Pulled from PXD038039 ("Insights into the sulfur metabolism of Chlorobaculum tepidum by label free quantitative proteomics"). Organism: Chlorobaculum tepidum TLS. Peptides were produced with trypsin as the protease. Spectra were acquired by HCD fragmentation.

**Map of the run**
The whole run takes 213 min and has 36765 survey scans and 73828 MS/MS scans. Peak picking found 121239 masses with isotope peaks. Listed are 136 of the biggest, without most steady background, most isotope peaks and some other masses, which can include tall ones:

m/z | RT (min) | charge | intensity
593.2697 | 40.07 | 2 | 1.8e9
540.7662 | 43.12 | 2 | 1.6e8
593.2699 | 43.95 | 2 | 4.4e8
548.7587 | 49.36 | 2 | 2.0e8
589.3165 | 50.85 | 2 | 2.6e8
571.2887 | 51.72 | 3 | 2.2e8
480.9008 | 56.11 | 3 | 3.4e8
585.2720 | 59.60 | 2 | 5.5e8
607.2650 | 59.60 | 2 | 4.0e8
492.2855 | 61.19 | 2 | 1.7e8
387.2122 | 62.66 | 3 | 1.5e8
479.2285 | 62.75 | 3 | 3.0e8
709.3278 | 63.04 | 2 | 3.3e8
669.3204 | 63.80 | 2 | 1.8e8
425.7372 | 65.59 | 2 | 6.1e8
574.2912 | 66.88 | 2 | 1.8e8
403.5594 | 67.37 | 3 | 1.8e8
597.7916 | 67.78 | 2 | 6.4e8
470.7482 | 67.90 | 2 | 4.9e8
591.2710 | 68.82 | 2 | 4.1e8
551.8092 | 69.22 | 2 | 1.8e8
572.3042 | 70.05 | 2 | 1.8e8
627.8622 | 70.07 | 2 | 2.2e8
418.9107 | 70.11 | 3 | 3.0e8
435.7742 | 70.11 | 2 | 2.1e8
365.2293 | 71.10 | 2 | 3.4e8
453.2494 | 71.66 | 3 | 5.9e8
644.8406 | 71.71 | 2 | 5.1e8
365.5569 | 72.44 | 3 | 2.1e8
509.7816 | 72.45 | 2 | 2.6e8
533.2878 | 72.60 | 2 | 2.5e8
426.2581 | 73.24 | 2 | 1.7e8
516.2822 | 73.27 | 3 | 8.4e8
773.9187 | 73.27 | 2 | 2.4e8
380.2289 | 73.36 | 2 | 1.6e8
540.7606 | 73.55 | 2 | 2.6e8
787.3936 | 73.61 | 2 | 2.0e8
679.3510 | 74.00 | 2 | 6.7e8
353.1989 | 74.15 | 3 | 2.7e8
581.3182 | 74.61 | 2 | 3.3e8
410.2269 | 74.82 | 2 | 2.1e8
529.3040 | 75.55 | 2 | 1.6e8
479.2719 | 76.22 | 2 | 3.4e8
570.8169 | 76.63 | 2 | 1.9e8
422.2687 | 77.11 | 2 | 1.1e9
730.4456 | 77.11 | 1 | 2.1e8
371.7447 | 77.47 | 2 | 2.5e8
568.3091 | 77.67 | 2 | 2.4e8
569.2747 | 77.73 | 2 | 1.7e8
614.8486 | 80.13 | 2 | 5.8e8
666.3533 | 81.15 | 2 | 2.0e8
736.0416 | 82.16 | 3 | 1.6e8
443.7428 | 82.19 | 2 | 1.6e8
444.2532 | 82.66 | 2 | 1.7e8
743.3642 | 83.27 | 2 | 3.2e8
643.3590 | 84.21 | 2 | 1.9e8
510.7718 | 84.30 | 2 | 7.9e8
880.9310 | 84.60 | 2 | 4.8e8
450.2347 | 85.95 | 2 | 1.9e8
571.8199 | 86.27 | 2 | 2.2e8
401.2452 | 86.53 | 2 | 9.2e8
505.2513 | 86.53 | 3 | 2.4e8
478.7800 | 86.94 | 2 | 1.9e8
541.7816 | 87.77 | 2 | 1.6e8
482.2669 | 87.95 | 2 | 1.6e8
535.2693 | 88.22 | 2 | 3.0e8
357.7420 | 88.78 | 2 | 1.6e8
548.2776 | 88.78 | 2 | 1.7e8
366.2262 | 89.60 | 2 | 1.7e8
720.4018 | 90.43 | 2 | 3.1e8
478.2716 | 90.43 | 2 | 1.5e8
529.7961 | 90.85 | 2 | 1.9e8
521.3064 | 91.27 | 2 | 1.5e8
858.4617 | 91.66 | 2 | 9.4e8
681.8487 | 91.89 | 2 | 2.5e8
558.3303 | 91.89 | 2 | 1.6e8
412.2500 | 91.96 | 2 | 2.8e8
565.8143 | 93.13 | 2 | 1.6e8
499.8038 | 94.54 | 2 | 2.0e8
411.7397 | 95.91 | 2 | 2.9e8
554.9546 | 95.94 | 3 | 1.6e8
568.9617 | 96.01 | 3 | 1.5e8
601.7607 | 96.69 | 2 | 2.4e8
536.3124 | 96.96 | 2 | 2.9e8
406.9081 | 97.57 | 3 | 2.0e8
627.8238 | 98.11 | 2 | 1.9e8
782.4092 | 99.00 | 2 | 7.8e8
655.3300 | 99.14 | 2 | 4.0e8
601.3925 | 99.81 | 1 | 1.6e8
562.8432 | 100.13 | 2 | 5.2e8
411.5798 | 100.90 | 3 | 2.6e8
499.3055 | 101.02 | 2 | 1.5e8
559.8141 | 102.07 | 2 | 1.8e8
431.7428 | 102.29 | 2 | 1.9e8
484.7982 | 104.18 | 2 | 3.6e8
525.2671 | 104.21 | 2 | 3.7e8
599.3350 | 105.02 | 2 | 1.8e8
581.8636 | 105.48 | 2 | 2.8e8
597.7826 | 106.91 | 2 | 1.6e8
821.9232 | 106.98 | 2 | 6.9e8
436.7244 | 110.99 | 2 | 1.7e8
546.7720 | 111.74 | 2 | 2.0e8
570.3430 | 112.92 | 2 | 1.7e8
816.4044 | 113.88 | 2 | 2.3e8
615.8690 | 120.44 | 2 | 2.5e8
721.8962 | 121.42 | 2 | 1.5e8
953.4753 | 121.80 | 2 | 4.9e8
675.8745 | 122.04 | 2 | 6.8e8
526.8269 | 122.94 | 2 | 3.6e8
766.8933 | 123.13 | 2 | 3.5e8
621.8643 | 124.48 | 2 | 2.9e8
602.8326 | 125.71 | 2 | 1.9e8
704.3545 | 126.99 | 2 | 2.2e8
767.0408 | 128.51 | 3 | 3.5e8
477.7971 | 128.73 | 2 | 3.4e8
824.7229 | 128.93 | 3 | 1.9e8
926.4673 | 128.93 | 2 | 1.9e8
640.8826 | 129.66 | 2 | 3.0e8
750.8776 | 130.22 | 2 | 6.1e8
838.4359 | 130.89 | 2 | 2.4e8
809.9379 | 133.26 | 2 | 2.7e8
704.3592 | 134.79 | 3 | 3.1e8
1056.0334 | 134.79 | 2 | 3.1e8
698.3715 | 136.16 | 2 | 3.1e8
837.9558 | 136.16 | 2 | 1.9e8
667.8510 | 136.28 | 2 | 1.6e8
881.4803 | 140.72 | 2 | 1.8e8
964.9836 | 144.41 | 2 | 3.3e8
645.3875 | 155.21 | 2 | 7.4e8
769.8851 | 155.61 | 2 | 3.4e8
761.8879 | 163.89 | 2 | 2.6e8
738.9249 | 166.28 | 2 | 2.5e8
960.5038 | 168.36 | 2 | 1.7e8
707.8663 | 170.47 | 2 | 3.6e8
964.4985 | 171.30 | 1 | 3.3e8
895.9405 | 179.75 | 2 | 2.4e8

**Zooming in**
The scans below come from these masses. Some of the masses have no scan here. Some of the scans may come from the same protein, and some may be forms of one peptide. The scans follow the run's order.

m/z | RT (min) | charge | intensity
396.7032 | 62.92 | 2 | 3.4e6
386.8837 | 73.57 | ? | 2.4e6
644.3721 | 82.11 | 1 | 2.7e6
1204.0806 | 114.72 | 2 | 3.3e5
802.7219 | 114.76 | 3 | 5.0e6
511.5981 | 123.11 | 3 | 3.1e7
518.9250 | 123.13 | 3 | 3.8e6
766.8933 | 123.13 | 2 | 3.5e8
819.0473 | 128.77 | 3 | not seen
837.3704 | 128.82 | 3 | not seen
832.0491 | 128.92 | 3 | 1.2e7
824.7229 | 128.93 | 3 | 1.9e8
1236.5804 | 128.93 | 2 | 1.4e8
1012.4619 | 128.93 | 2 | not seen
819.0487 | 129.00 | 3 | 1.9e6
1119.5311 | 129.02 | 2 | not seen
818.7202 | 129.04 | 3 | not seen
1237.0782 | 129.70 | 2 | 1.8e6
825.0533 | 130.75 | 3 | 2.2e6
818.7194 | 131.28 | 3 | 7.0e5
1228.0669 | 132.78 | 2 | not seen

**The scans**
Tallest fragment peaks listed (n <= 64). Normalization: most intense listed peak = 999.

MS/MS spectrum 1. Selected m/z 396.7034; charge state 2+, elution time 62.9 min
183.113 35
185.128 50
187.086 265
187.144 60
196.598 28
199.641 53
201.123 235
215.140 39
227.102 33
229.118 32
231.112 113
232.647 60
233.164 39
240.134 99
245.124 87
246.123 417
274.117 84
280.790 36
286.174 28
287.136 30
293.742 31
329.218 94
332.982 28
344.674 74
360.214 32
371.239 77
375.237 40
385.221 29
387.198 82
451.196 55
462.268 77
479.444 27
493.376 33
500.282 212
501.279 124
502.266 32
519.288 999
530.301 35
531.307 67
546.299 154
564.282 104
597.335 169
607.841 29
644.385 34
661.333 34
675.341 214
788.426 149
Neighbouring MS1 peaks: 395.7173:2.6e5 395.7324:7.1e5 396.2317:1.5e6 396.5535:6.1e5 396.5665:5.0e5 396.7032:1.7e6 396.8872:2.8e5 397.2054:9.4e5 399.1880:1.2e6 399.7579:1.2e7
Proposed peptide: SWGSLSR - 90%
Source protein: Heat shock protein, Hsp20 family (CT1970, Q8KB28)
Explained peaks: y5 (519.288), a2 (246.123), y5-H2O (501.279), y2-NH3 (245.124), b2 (274.117), y4 (462.268), y6-NH3++ (344.674), y3 (375.237), y5-NH3 (502.266)

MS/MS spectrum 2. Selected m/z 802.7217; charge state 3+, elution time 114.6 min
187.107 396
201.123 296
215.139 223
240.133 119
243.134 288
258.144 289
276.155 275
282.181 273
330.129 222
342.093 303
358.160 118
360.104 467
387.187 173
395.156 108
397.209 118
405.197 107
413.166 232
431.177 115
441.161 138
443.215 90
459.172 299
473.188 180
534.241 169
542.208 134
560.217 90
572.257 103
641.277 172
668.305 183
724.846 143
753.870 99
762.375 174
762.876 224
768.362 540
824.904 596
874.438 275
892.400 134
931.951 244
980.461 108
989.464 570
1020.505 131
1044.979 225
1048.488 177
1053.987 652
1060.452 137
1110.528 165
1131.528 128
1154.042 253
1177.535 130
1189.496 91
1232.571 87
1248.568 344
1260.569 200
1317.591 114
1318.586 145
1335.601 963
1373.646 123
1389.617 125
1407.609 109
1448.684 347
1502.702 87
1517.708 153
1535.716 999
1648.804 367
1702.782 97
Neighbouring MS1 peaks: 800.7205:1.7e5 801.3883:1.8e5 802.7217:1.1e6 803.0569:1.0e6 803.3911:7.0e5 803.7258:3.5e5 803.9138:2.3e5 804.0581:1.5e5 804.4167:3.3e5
Proposed peptide: VSIEDDVISISAERTQEEEEK - 99%
Source protein: Heat shock protein, Hsp20 family (CT1970, Q8KB28)
Explained peaks: y13 (1535.716), y11 (1335.601), y18++ (1053.987), y14++ (824.904), y17++ (989.464), y13++ (768.362), int. EDD (360.104), b2 (187.107), y14 (1648.804), y12 (1448.684), y10 (1248.568), int. EDD-H2O (342.093), int. EDDV (459.172), int. SI (201.123), y2-H2O (258.144), int. IE (243.134), y15++ (874.438), y2 (276.155), b3-H2O (282.181), y20++ (1154.042), y16++ (931.951), y18-H2O++ (1044.979), int. IE-CO (215.139), int. DDV (330.129), y11++ (668.305), int. IEDD (473.188), y8 (1048.488), y3-H2O (387.187), b6-H2O (641.277), y4 (534.241), y19++ (1110.528), y13-H2O (1517.708), y11-H2O isotope (1318.586), y12++ (724.846), y9 (1177.535), int. IED (358.160), y11-H2O (1317.591), y17-H2O++ (980.461), y3 (405.197), int. DDVI (443.215)

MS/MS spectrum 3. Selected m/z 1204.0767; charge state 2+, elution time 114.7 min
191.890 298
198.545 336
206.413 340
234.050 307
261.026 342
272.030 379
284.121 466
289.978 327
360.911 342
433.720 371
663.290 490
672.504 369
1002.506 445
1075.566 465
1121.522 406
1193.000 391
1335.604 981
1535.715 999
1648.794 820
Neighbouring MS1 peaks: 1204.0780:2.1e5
Proposed peptide: VSIEDDVISISAERTQEEEEK picked at isotope +1 - 60%
Source protein: Heat shock protein, Hsp20 family (CT1970, Q8KB28), if the peptide is right
Explained peaks: y13 (1535.715), y11 (1335.604), y14 (1648.794), y5 (663.290), b20-H2O++ (1121.522)

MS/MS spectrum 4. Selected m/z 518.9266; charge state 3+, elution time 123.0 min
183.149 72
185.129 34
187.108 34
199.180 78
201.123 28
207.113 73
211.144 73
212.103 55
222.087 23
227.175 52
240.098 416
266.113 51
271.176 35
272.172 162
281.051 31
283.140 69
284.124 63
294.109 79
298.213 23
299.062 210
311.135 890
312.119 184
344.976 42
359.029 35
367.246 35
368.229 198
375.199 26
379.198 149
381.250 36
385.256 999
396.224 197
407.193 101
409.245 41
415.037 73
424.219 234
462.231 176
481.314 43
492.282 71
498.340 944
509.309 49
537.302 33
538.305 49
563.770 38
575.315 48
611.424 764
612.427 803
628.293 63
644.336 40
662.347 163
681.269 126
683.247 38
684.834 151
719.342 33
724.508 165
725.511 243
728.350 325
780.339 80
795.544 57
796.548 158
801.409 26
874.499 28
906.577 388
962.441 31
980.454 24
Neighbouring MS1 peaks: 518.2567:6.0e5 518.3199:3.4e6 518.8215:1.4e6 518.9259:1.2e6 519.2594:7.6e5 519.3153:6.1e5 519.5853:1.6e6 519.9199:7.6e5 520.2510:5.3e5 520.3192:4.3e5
Proposed peptide: VSIEDDVISISAER plus a sodium ion in place of a proton (+21.982 Da), site not determined - 40%
Source protein: Heat shock protein, Hsp20 family (CT1970, Q8KB28), if the peptide is right
Explained peaks: y13++ (728.350), y4 (462.231), y6 (662.347), y12++ (684.834), b6 (681.269), b7 (780.339), y11++ (628.293), y5 (575.315), y6-H2O (644.336), y10++ (563.770), b2 (187.108), y13-H2O++ (719.342), b9-H2O (962.441), y8 (874.499), y3 (375.199), b9 (980.454)

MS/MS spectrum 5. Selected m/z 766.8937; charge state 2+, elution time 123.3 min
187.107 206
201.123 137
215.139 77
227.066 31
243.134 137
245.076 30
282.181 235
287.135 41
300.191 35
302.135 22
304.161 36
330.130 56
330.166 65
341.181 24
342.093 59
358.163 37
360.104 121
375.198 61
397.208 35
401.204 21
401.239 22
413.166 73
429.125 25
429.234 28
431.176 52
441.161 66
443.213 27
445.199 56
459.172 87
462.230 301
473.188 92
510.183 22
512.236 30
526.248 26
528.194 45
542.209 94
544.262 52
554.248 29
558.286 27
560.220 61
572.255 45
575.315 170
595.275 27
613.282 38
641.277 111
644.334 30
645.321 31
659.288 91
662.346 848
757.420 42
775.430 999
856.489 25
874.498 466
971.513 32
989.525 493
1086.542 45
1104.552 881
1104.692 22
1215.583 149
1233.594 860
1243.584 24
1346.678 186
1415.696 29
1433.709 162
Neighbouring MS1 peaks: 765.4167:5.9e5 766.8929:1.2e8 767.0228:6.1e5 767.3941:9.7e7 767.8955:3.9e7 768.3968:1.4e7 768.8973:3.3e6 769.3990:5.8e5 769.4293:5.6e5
Against scan 2, this peptide measures about 873.37 Da lighter. The peaks in common include scan 2's b2. Shifted by that mass: that scan's y9 to 304.161 (y2 here), y10 to 375.198 (y3 here), y11 to 462.230 (y4 here), y12 to 575.315 (y5 here), y13 to 662.346 (y6 here).
Proposed peptide: VSIEDDVISISAER - 99%
Source protein: Heat shock protein, Hsp20 family (CT1970, Q8KB28)
Explained peaks: y7 (775.430), y10 (1104.552), y11 (1233.594), y6 (662.346), y9 (989.525), y8 (874.498), y4 (462.230), b3-H2O (282.181), b2 (187.107), y12 (1346.678), y5 (575.315), y13 (1433.709), y11-H2O (1215.583), int. IE (243.134), int. SI (201.123), int. EDD (360.104), b6-H2O (641.277), int. IEDD (473.188), b6 (659.288), int. EDDV (459.172), int. IE-CO (215.139), int. SIE (330.166), y3 (375.198), int. EDD-H2O (342.093), y4-NH3 (445.199), int. DDV (330.130), b5 (544.262), y10-H2O (1086.542), y7-H2O (757.420), y2-NH3 (287.135), int. IED (358.163), y2 (304.161), b3 (300.191), y9-H2O (971.513), y6-NH3 (645.321), int. ED-H2O (227.066), int. ED (245.076), y6-H2O (644.334), y13-H2O (1415.696), b4 (429.234), int. DDVI (443.213), y5-NH3 (558.286), b5-H2O (526.248), y8-H2O (856.489), a4 (401.239), int. ISAE (401.204)

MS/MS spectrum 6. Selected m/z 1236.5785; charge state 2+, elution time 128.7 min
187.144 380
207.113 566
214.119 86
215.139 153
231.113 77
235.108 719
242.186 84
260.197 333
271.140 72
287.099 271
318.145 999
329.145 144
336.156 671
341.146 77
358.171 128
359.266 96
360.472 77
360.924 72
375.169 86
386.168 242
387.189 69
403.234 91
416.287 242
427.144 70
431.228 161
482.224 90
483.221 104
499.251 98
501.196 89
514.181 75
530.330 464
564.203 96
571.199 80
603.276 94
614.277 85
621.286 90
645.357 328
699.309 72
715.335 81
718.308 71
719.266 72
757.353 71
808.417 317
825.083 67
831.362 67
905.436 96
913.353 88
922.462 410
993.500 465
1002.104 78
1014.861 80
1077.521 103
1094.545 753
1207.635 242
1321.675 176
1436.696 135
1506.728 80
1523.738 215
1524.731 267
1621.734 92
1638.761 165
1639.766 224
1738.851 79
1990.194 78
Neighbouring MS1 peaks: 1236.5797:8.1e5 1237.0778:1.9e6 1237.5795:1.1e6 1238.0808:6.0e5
Proposed peptide: SFTIGDNVDSDNITANYDNGVLK - 99%
Source protein: Heat shock protein, Hsp20 family (CT1970, Q8KB28)
Explained peaks: b3-H2O (318.145), y10 (1094.545), b2 (235.108), b3 (336.156), a2 (207.113), y9 (993.500), y5 (530.330), y8 (922.462), int. TI-CO (187.144), y2 (260.197), y6 (645.357), y7 (808.417), int. GDN (287.099), y14 isotope (1524.731), y4 (416.287), int. GDNV (386.168), y11 (1207.635), y15 isotope (1639.766), y14 (1523.738), y12 (1321.675), y15 (1638.761), b4-H2O (431.228), int. TI (215.139), int. DNV (329.145), y13 (1436.696), y10-NH3 (1077.521), y8-NH3 (905.436), y3 (359.266), b6-H2O (603.276), y15-NH3 (1621.734), b6 (621.286), int. NV (214.119), y2-H2O (242.186), int. NGV (271.140), b7-NH3 (718.308), int. TIGD (387.189)

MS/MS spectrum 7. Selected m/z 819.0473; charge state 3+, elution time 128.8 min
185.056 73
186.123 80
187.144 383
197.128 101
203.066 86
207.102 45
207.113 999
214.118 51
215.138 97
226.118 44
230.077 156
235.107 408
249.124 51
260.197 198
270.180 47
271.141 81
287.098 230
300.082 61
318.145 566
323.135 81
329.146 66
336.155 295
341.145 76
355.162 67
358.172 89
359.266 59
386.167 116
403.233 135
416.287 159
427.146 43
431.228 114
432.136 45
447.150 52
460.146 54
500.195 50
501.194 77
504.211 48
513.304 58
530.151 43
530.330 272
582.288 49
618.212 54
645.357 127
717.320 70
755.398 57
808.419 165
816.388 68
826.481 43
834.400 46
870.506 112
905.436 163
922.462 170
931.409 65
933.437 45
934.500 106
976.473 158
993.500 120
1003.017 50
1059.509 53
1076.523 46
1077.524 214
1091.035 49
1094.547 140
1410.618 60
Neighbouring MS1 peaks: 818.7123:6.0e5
Proposed peptide: unassigned

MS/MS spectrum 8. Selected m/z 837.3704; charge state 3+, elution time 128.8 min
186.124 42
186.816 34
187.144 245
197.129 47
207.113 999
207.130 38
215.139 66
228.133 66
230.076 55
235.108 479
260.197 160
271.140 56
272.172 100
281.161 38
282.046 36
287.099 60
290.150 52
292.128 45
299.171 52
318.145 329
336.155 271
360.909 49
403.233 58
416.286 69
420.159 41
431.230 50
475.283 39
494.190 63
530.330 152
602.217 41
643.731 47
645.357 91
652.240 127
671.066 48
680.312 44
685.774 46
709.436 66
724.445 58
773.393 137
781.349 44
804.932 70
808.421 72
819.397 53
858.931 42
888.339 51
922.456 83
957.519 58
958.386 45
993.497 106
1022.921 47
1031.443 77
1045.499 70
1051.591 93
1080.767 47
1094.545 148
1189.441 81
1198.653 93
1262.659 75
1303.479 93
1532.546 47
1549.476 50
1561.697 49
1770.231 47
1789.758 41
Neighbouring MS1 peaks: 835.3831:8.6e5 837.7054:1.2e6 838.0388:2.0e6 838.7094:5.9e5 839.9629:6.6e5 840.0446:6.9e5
Against scan 6, this peptide measures about 37.95 Da heavier. Recurring here: scan 6's y2, y4, y5, y6, y7, y8, y9 and y10. Shifted by that mass: scan 6's y14 to 1561.697.
Proposed peptide: SFTIGDNVDSDNITANYDNGVLK with a calcium ion in place of two protons (+37.947 Da); the site is not settled - 90%
Source protein: Heat shock protein, Hsp20 family (CT1970, Q8KB28)
Explained peaks: a2 (207.113), b2 (235.108), b3-H2O (318.145), b3 (336.155), int. TI-CO (187.144), y2 (260.197), y5 (530.330), y10 (1094.545), y9 (993.497), b12 (1303.479), y6 (645.357), y8 (922.456), b11 (1189.441), y19++ (1031.443), y7 (808.421), y4 (416.286), int. TI (215.139), int. NI (228.133), int. GDN (287.099), int. NGV (271.140), int. DN (230.076), b4-H2O (431.230), y14 (1561.697), int. TI-H2O (197.129), y19-NH3++ (1022.921), y14++ (781.349)

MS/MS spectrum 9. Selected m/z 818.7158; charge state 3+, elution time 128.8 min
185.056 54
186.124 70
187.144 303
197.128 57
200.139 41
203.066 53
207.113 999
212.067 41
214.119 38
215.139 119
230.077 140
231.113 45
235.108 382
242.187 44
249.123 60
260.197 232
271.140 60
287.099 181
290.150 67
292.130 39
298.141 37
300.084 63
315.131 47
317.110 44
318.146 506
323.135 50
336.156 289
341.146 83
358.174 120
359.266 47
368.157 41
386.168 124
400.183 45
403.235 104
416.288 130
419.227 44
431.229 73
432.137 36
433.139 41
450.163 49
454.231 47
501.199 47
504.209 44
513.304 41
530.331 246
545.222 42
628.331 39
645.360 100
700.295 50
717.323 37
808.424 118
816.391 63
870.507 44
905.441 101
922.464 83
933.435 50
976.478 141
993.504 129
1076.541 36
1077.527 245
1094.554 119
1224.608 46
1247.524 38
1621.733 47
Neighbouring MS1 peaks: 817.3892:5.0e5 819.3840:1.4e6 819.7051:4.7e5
Relative to scan 6, the neutral mass is about 18.02 Da lighter. Recurring here: that scan's y3, y4, y5, y6, y7, y8, y9 and y10.
Proposed peptide: SFTIGD[-18.0106]NVDSDNITANYDNGVLK - 80%
Source protein: Heat shock protein, Hsp20 family (CT1970, Q8KB28), if the peptide is right
Explained peaks: a2 (207.113), b3-H2O (318.146), b2 (235.108), int. TI-CO (187.144), b3 (336.156), y5 (530.331), y10-NH3 (1077.527), y2 (260.197), int. DNG (287.099), y9-NH3 (976.478), int. DN (230.077), y4 (416.288), y9 (993.504), int. DNGV (386.168), y10 (1094.554), int. TI (215.139), y7 (808.424), y8-NH3 (905.441), y6 (645.360), y8 (922.464), b4-H2O (431.229), int. NV-CO (186.124), b8 (816.391), int. NGV (271.140), int. FT (249.123), int. TI-H2O (197.128), int. DS-H2O (185.056), int. DS (203.066), b7-NH3 (700.295), int. YDNG (450.163), y3 (359.266), y15-NH3 (1621.733), int. FT-H2O (231.113), y2-H2O (242.187), int. SDN (317.110), y5-NH3 (513.304), int. D[-18.0106]N (212.067), int. GD[-18.0106]NV (368.157), y6-NH3 (628.331), int. NV (214.119), b12 (1247.524), b7 (717.323), y10-H2O (1076.541), int. DSDN (432.137)

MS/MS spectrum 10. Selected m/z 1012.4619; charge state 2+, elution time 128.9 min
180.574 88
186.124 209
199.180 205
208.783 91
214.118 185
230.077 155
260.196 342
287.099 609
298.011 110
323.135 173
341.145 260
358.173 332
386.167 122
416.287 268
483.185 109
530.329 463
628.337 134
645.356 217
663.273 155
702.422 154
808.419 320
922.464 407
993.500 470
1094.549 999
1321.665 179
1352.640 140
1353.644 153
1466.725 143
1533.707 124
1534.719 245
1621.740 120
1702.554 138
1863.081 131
Compared with scan 6, this peptide measures about 448.23 Da lighter. The peaks in common include scan 6's y4, y5, y6, y7, y8, y9, y10 and y12.
Proposed peptide: GDNVDSDNITANYDNGVLK - 99%
Source protein: Heat shock protein, Hsp20 family (CT1970, Q8KB28)
Explained peaks: y10 (1094.549), b3 (287.099), y9 (993.500), y5 (530.329), y8 (922.464), y2 (260.196), a4 (358.173), y7 (808.419), y4 (416.287), y6 (645.356), int. NV-CO (186.124), int. NV (214.118), y12 (1321.665), int. DN (230.077), b4 (386.167), y15-NH3 (1621.740), b5-H2O (483.185)

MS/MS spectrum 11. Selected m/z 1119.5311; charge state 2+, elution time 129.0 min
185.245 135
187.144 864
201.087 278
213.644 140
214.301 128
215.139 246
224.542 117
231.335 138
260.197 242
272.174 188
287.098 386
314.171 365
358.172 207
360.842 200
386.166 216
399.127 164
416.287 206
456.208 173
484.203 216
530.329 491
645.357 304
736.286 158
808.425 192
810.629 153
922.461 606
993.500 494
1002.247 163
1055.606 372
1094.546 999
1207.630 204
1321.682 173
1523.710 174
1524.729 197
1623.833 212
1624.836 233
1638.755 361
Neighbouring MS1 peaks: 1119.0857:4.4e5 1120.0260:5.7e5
Compared with scan 10, this peptide measures about 214.14 Da heavier. The peaks in common include that scan's y4, y5, y6, y7, y8, y9, y10 and y12.
Proposed peptide: TIGDNVDSDNITANYDNGVLK - 99%
Source protein: Heat shock protein, Hsp20 family (CT1970, Q8KB28)
Explained peaks: y10 (1094.546), a2 (187.144), y8 (922.461), y9 (993.500), y5 (530.329), int. GDN (287.098), y15 (1638.755), y6 (645.357), b2 (215.139), y2 (260.197), b5-NH3 (484.203), int. GDNV (386.166), y4 (416.287), y11 (1207.630), y7 (808.425), y12 (1321.682)

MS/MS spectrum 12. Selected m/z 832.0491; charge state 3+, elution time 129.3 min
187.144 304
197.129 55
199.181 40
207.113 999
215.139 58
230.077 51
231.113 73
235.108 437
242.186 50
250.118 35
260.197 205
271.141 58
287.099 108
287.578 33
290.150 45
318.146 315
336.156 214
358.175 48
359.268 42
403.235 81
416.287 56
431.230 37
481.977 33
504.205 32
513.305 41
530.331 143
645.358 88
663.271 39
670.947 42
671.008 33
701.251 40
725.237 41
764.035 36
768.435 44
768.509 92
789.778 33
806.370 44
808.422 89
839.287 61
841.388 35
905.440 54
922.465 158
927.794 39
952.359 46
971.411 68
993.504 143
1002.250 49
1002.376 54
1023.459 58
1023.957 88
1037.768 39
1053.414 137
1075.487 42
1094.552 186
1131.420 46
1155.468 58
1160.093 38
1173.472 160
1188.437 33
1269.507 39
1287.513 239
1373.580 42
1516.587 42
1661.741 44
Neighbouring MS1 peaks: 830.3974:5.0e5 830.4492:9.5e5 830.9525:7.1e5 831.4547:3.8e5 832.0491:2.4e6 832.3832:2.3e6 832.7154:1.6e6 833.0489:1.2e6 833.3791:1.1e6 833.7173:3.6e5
Relative to scan 6, this peptide measures about 21.98 Da heavier. Recurring here: scan 6's y3, y4, y5, y6, y7, y8, y9 and y10.
Proposed peptide: SFTIGDNVDSDNITANYDNGVLK with a sodium ion in place of a proton (+21.982 Da); the site is not settled - 90%
Source protein: Heat shock protein, Hsp20 family (CT1970, Q8KB28)
Explained peaks: a2 (207.113), b2 (235.108), b3-H2O (318.146), int. TI-CO (187.144), b12 (1287.513), b3 (336.156), y2 (260.197), y10 (1094.552), b11 (1173.472), y8 (922.465), y9 (993.504), y5 (530.331), int. DNG (287.099), y7 (808.422), y6 (645.358), y19++ isotope (1023.957), b9 (971.411), int. NGV (271.141), b11-H2O (1155.468), int. TI (215.139), y19++ (1023.459), y4 (416.287), int. TI-H2O (197.129), y8-NH3 (905.440), int. DN (230.077), y2-H2O (242.186), y3 (359.268), y5-NH3 (513.305), b12-H2O (1269.507), b4-H2O (431.230)

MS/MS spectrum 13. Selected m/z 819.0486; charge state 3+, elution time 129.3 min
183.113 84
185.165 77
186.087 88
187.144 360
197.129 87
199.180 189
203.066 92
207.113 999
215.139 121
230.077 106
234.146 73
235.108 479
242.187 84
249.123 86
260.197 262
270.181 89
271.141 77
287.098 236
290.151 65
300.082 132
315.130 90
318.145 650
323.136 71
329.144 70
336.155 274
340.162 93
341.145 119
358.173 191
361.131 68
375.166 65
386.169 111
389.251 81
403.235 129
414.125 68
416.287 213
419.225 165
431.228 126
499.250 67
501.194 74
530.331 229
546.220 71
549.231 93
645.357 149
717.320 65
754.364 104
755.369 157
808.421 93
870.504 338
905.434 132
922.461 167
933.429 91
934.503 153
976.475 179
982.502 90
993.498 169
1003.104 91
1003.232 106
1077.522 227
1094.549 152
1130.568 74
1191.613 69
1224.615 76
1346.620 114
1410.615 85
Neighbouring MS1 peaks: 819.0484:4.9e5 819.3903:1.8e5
Proposed peptide: unidentified

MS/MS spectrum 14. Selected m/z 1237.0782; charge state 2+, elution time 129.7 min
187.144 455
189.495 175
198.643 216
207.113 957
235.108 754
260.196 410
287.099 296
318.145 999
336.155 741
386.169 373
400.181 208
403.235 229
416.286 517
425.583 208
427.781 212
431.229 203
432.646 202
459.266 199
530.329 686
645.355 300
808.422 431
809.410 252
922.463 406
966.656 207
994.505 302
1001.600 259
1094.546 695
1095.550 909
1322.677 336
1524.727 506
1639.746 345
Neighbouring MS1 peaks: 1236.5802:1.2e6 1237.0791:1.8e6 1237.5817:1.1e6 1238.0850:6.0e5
Against scan 6, this peptide measures about 1.00 Da heavier. Recurring here: scan 6's b3, y2, y4, y5, y6, y7, y8 and y10. Moved by the same mass: that scan's y14 to 1524.727, y15 to 1639.746.
Proposed peptide: SFTIGDNVDSDN[+0.9840]ITANYDNGVLK - 85%
Source protein: Heat shock protein, Hsp20 family (CT1970, Q8KB28)
Explained peaks: b3-H2O (318.145), a2 (207.113), y10 isotope (1095.550), b2 (235.108), b3 (336.155), y10 (1094.546), y5 (530.329), y4 (416.286), y14 (1524.727), y7 (808.422), y2 (260.196), y8 (922.463), int. GDNV (386.169), y15 (1639.746), y6 (645.355), int. GDN (287.099), int. IGDN (400.181), b4-H2O (431.229)

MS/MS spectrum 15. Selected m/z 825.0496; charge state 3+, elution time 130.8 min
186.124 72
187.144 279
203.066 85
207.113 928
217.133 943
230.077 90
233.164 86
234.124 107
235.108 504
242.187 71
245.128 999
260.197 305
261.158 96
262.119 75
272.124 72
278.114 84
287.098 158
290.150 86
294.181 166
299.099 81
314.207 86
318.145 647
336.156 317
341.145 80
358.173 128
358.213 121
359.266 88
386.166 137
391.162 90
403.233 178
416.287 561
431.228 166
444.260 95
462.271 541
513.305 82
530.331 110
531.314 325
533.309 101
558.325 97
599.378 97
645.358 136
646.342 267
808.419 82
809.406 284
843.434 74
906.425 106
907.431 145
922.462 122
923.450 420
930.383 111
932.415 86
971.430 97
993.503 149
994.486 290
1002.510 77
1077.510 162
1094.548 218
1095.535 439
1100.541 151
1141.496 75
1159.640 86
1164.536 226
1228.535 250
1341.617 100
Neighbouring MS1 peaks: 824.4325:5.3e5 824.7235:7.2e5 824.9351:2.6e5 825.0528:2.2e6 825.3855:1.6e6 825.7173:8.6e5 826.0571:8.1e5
The same neutral mass as scan 14, in a different charge state. A modification may sit on another residue here, which would move the fragments between the two sites. Recurring here: scan 14's b2, b3, y2 and y4.
Proposed peptide: SFTIGDNVDSDNITANYDN[+0.9840]GVLK - 95%
Source protein: Heat shock protein, Hsp20 family (CT1970, Q8KB28)
Explained peaks: a2 (207.113), b3-H2O (318.145), y4 (416.287), b2 (235.108), y10 (1095.535), y8 (923.450), y5 (531.314), b3 (336.156), y2 (260.197), y9 (994.486), y7 (809.406), y6 (646.342), b4-H2O (431.228), int. GDN (287.098), int. GDNV (386.166), y8-NH3 (906.425), int. DN (230.077), y3 (359.266), int. DS (203.066), int. NY (278.114), int. N[+0.9840]GV (272.124), y2-H2O (242.187)

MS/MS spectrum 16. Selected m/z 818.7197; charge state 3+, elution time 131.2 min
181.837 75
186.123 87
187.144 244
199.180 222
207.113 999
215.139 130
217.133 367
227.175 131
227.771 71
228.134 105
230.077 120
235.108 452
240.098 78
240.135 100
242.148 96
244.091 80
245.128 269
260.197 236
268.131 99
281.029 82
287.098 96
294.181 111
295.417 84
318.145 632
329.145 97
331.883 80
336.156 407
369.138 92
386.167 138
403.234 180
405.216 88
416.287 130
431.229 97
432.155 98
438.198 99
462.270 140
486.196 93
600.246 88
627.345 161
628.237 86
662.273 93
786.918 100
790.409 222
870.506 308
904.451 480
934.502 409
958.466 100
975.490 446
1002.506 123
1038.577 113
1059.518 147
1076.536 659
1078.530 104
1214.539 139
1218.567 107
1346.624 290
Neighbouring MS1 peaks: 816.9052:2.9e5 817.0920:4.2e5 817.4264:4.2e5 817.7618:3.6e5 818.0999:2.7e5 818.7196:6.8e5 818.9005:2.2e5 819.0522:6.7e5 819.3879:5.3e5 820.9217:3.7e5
Proposed peptide: SFTIGDNVDSDNITANYD[-18.0106]NGVLK - 40%
Source protein: Heat shock protein, Hsp20 family (CT1970, Q8KB28), if the peptide is right
Explained peaks: a2 (207.113), y10 (1076.536), b3-H2O (318.145), y8 (904.451), b2 (235.108), y9 (975.490), b3 (336.156), int. TI-CO (187.144), y2 (260.197), y7 (790.409), y6 (627.345), y10-NH3 (1059.518), int. GDNV (386.167), int. TI (215.139), y4 (416.287), int. DN (230.077), int. NI (228.134), y9-NH3 (958.466), int. DNV (329.145), b4-H2O (431.229), int. GDN (287.098)

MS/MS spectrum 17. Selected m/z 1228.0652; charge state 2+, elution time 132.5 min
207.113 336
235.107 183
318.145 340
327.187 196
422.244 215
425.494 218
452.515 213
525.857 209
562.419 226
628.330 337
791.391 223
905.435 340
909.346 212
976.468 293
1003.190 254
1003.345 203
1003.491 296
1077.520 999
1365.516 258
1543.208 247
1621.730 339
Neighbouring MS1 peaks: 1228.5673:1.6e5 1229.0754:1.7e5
Proposed peptide: SFTIGDNVDSDNITANYDN[-17.0265]GVLK - 35%
Source protein: Heat shock protein, Hsp20 family (CT1970, Q8KB28), if the peptide is right
Explained peaks: y10 (1077.520), y8 (905.435), b3-H2O (318.145), y15 (1621.730), y6 (628.330), a2 (207.113), y9 (976.468), y7 (791.391), b2 (235.107)

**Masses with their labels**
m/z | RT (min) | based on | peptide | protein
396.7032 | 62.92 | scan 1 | SWGSLSR | Heat shock protein, Hsp20 family (Q8KB28)
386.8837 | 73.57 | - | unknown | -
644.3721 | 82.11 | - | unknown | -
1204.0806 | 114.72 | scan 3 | VSIEDDVISISAERTQEEEEK picked at isotope +1 (uncertain) | Heat shock protein, Hsp20 family (Q8KB28), if the peptide is right
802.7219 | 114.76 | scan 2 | VSIEDDVISISAERTQEEEEK | Heat shock protein, Hsp20 family (Q8KB28)
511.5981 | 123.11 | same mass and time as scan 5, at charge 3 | VSIEDDVISISAER | Heat shock protein, Hsp20 family (Q8KB28)
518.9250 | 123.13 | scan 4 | VSIEDDVISISAER with a sodium ion in place of a proton (+21.982 Da) (unlocalised) (only a guess) | Heat shock protein, Hsp20 family (Q8KB28), if the peptide is right
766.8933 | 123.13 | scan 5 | VSIEDDVISISAER | Heat shock protein, Hsp20 family (Q8KB28)
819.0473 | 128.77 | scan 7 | unknown | -
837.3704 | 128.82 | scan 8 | SFTIGDNVDSDNITANYDNGVLK, carrying a calcium ion in place of two protons (+37.947 Da) at an undetermined site | Heat shock protein, Hsp20 family (Q8KB28)
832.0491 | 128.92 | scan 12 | SFTIGDNVDSDNITANYDNGVLK with a sodium ion in place of a proton (+21.982 Da); the site is not settled | Heat shock protein, Hsp20 family (Q8KB28)
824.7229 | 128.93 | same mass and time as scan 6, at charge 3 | SFTIGDNVDSDNITANYDNGVLK | Heat shock protein, Hsp20 family (Q8KB28)
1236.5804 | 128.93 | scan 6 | SFTIGDNVDSDNITANYDNGVLK | Heat shock protein, Hsp20 family (Q8KB28)
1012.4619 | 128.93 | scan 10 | GDNVDSDNITANYDNGVLK | Heat shock protein, Hsp20 family (Q8KB28)
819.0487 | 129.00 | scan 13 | unknown | -
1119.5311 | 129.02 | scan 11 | TIGDNVDSDNITANYDNGVLK | Heat shock protein, Hsp20 family (Q8KB28)
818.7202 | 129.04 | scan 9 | SFTIGD[-18.0106]NVDSDNITANYDNGVLK (uncertain) | Heat shock protein, Hsp20 family (Q8KB28), if the peptide is right
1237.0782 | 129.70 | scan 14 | SFTIGDNVDSDN[+0.9840]ITANYDNGVLK | Heat shock protein, Hsp20 family (Q8KB28)
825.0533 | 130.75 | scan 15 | SFTIGDNVDSDNITANYDN[+0.9840]GVLK | Heat shock protein, Hsp20 family (Q8KB28)
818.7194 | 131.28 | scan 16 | SFTIGDNVDSDNITANYD[-18.0106]NGVLK (only a guess) | Heat shock protein, Hsp20 family (Q8KB28), if the peptide is right
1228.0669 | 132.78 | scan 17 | SFTIGDNVDSDNITANYDN[-17.0265]GVLK (only a guess) | Heat shock protein, Hsp20 family (Q8KB28), if the peptide is right

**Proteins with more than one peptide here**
- Scans 1, 2, 5, 6, 8, 10, 11, 12, 14 and 15: 6 peptides of Heat shock protein, Hsp20 family (CT1970, Q8KB28). These scans cover residues 64-84 and 94-123 of its 142 residues. Scans 3, 4, 9, 16 and 17 may belong here too.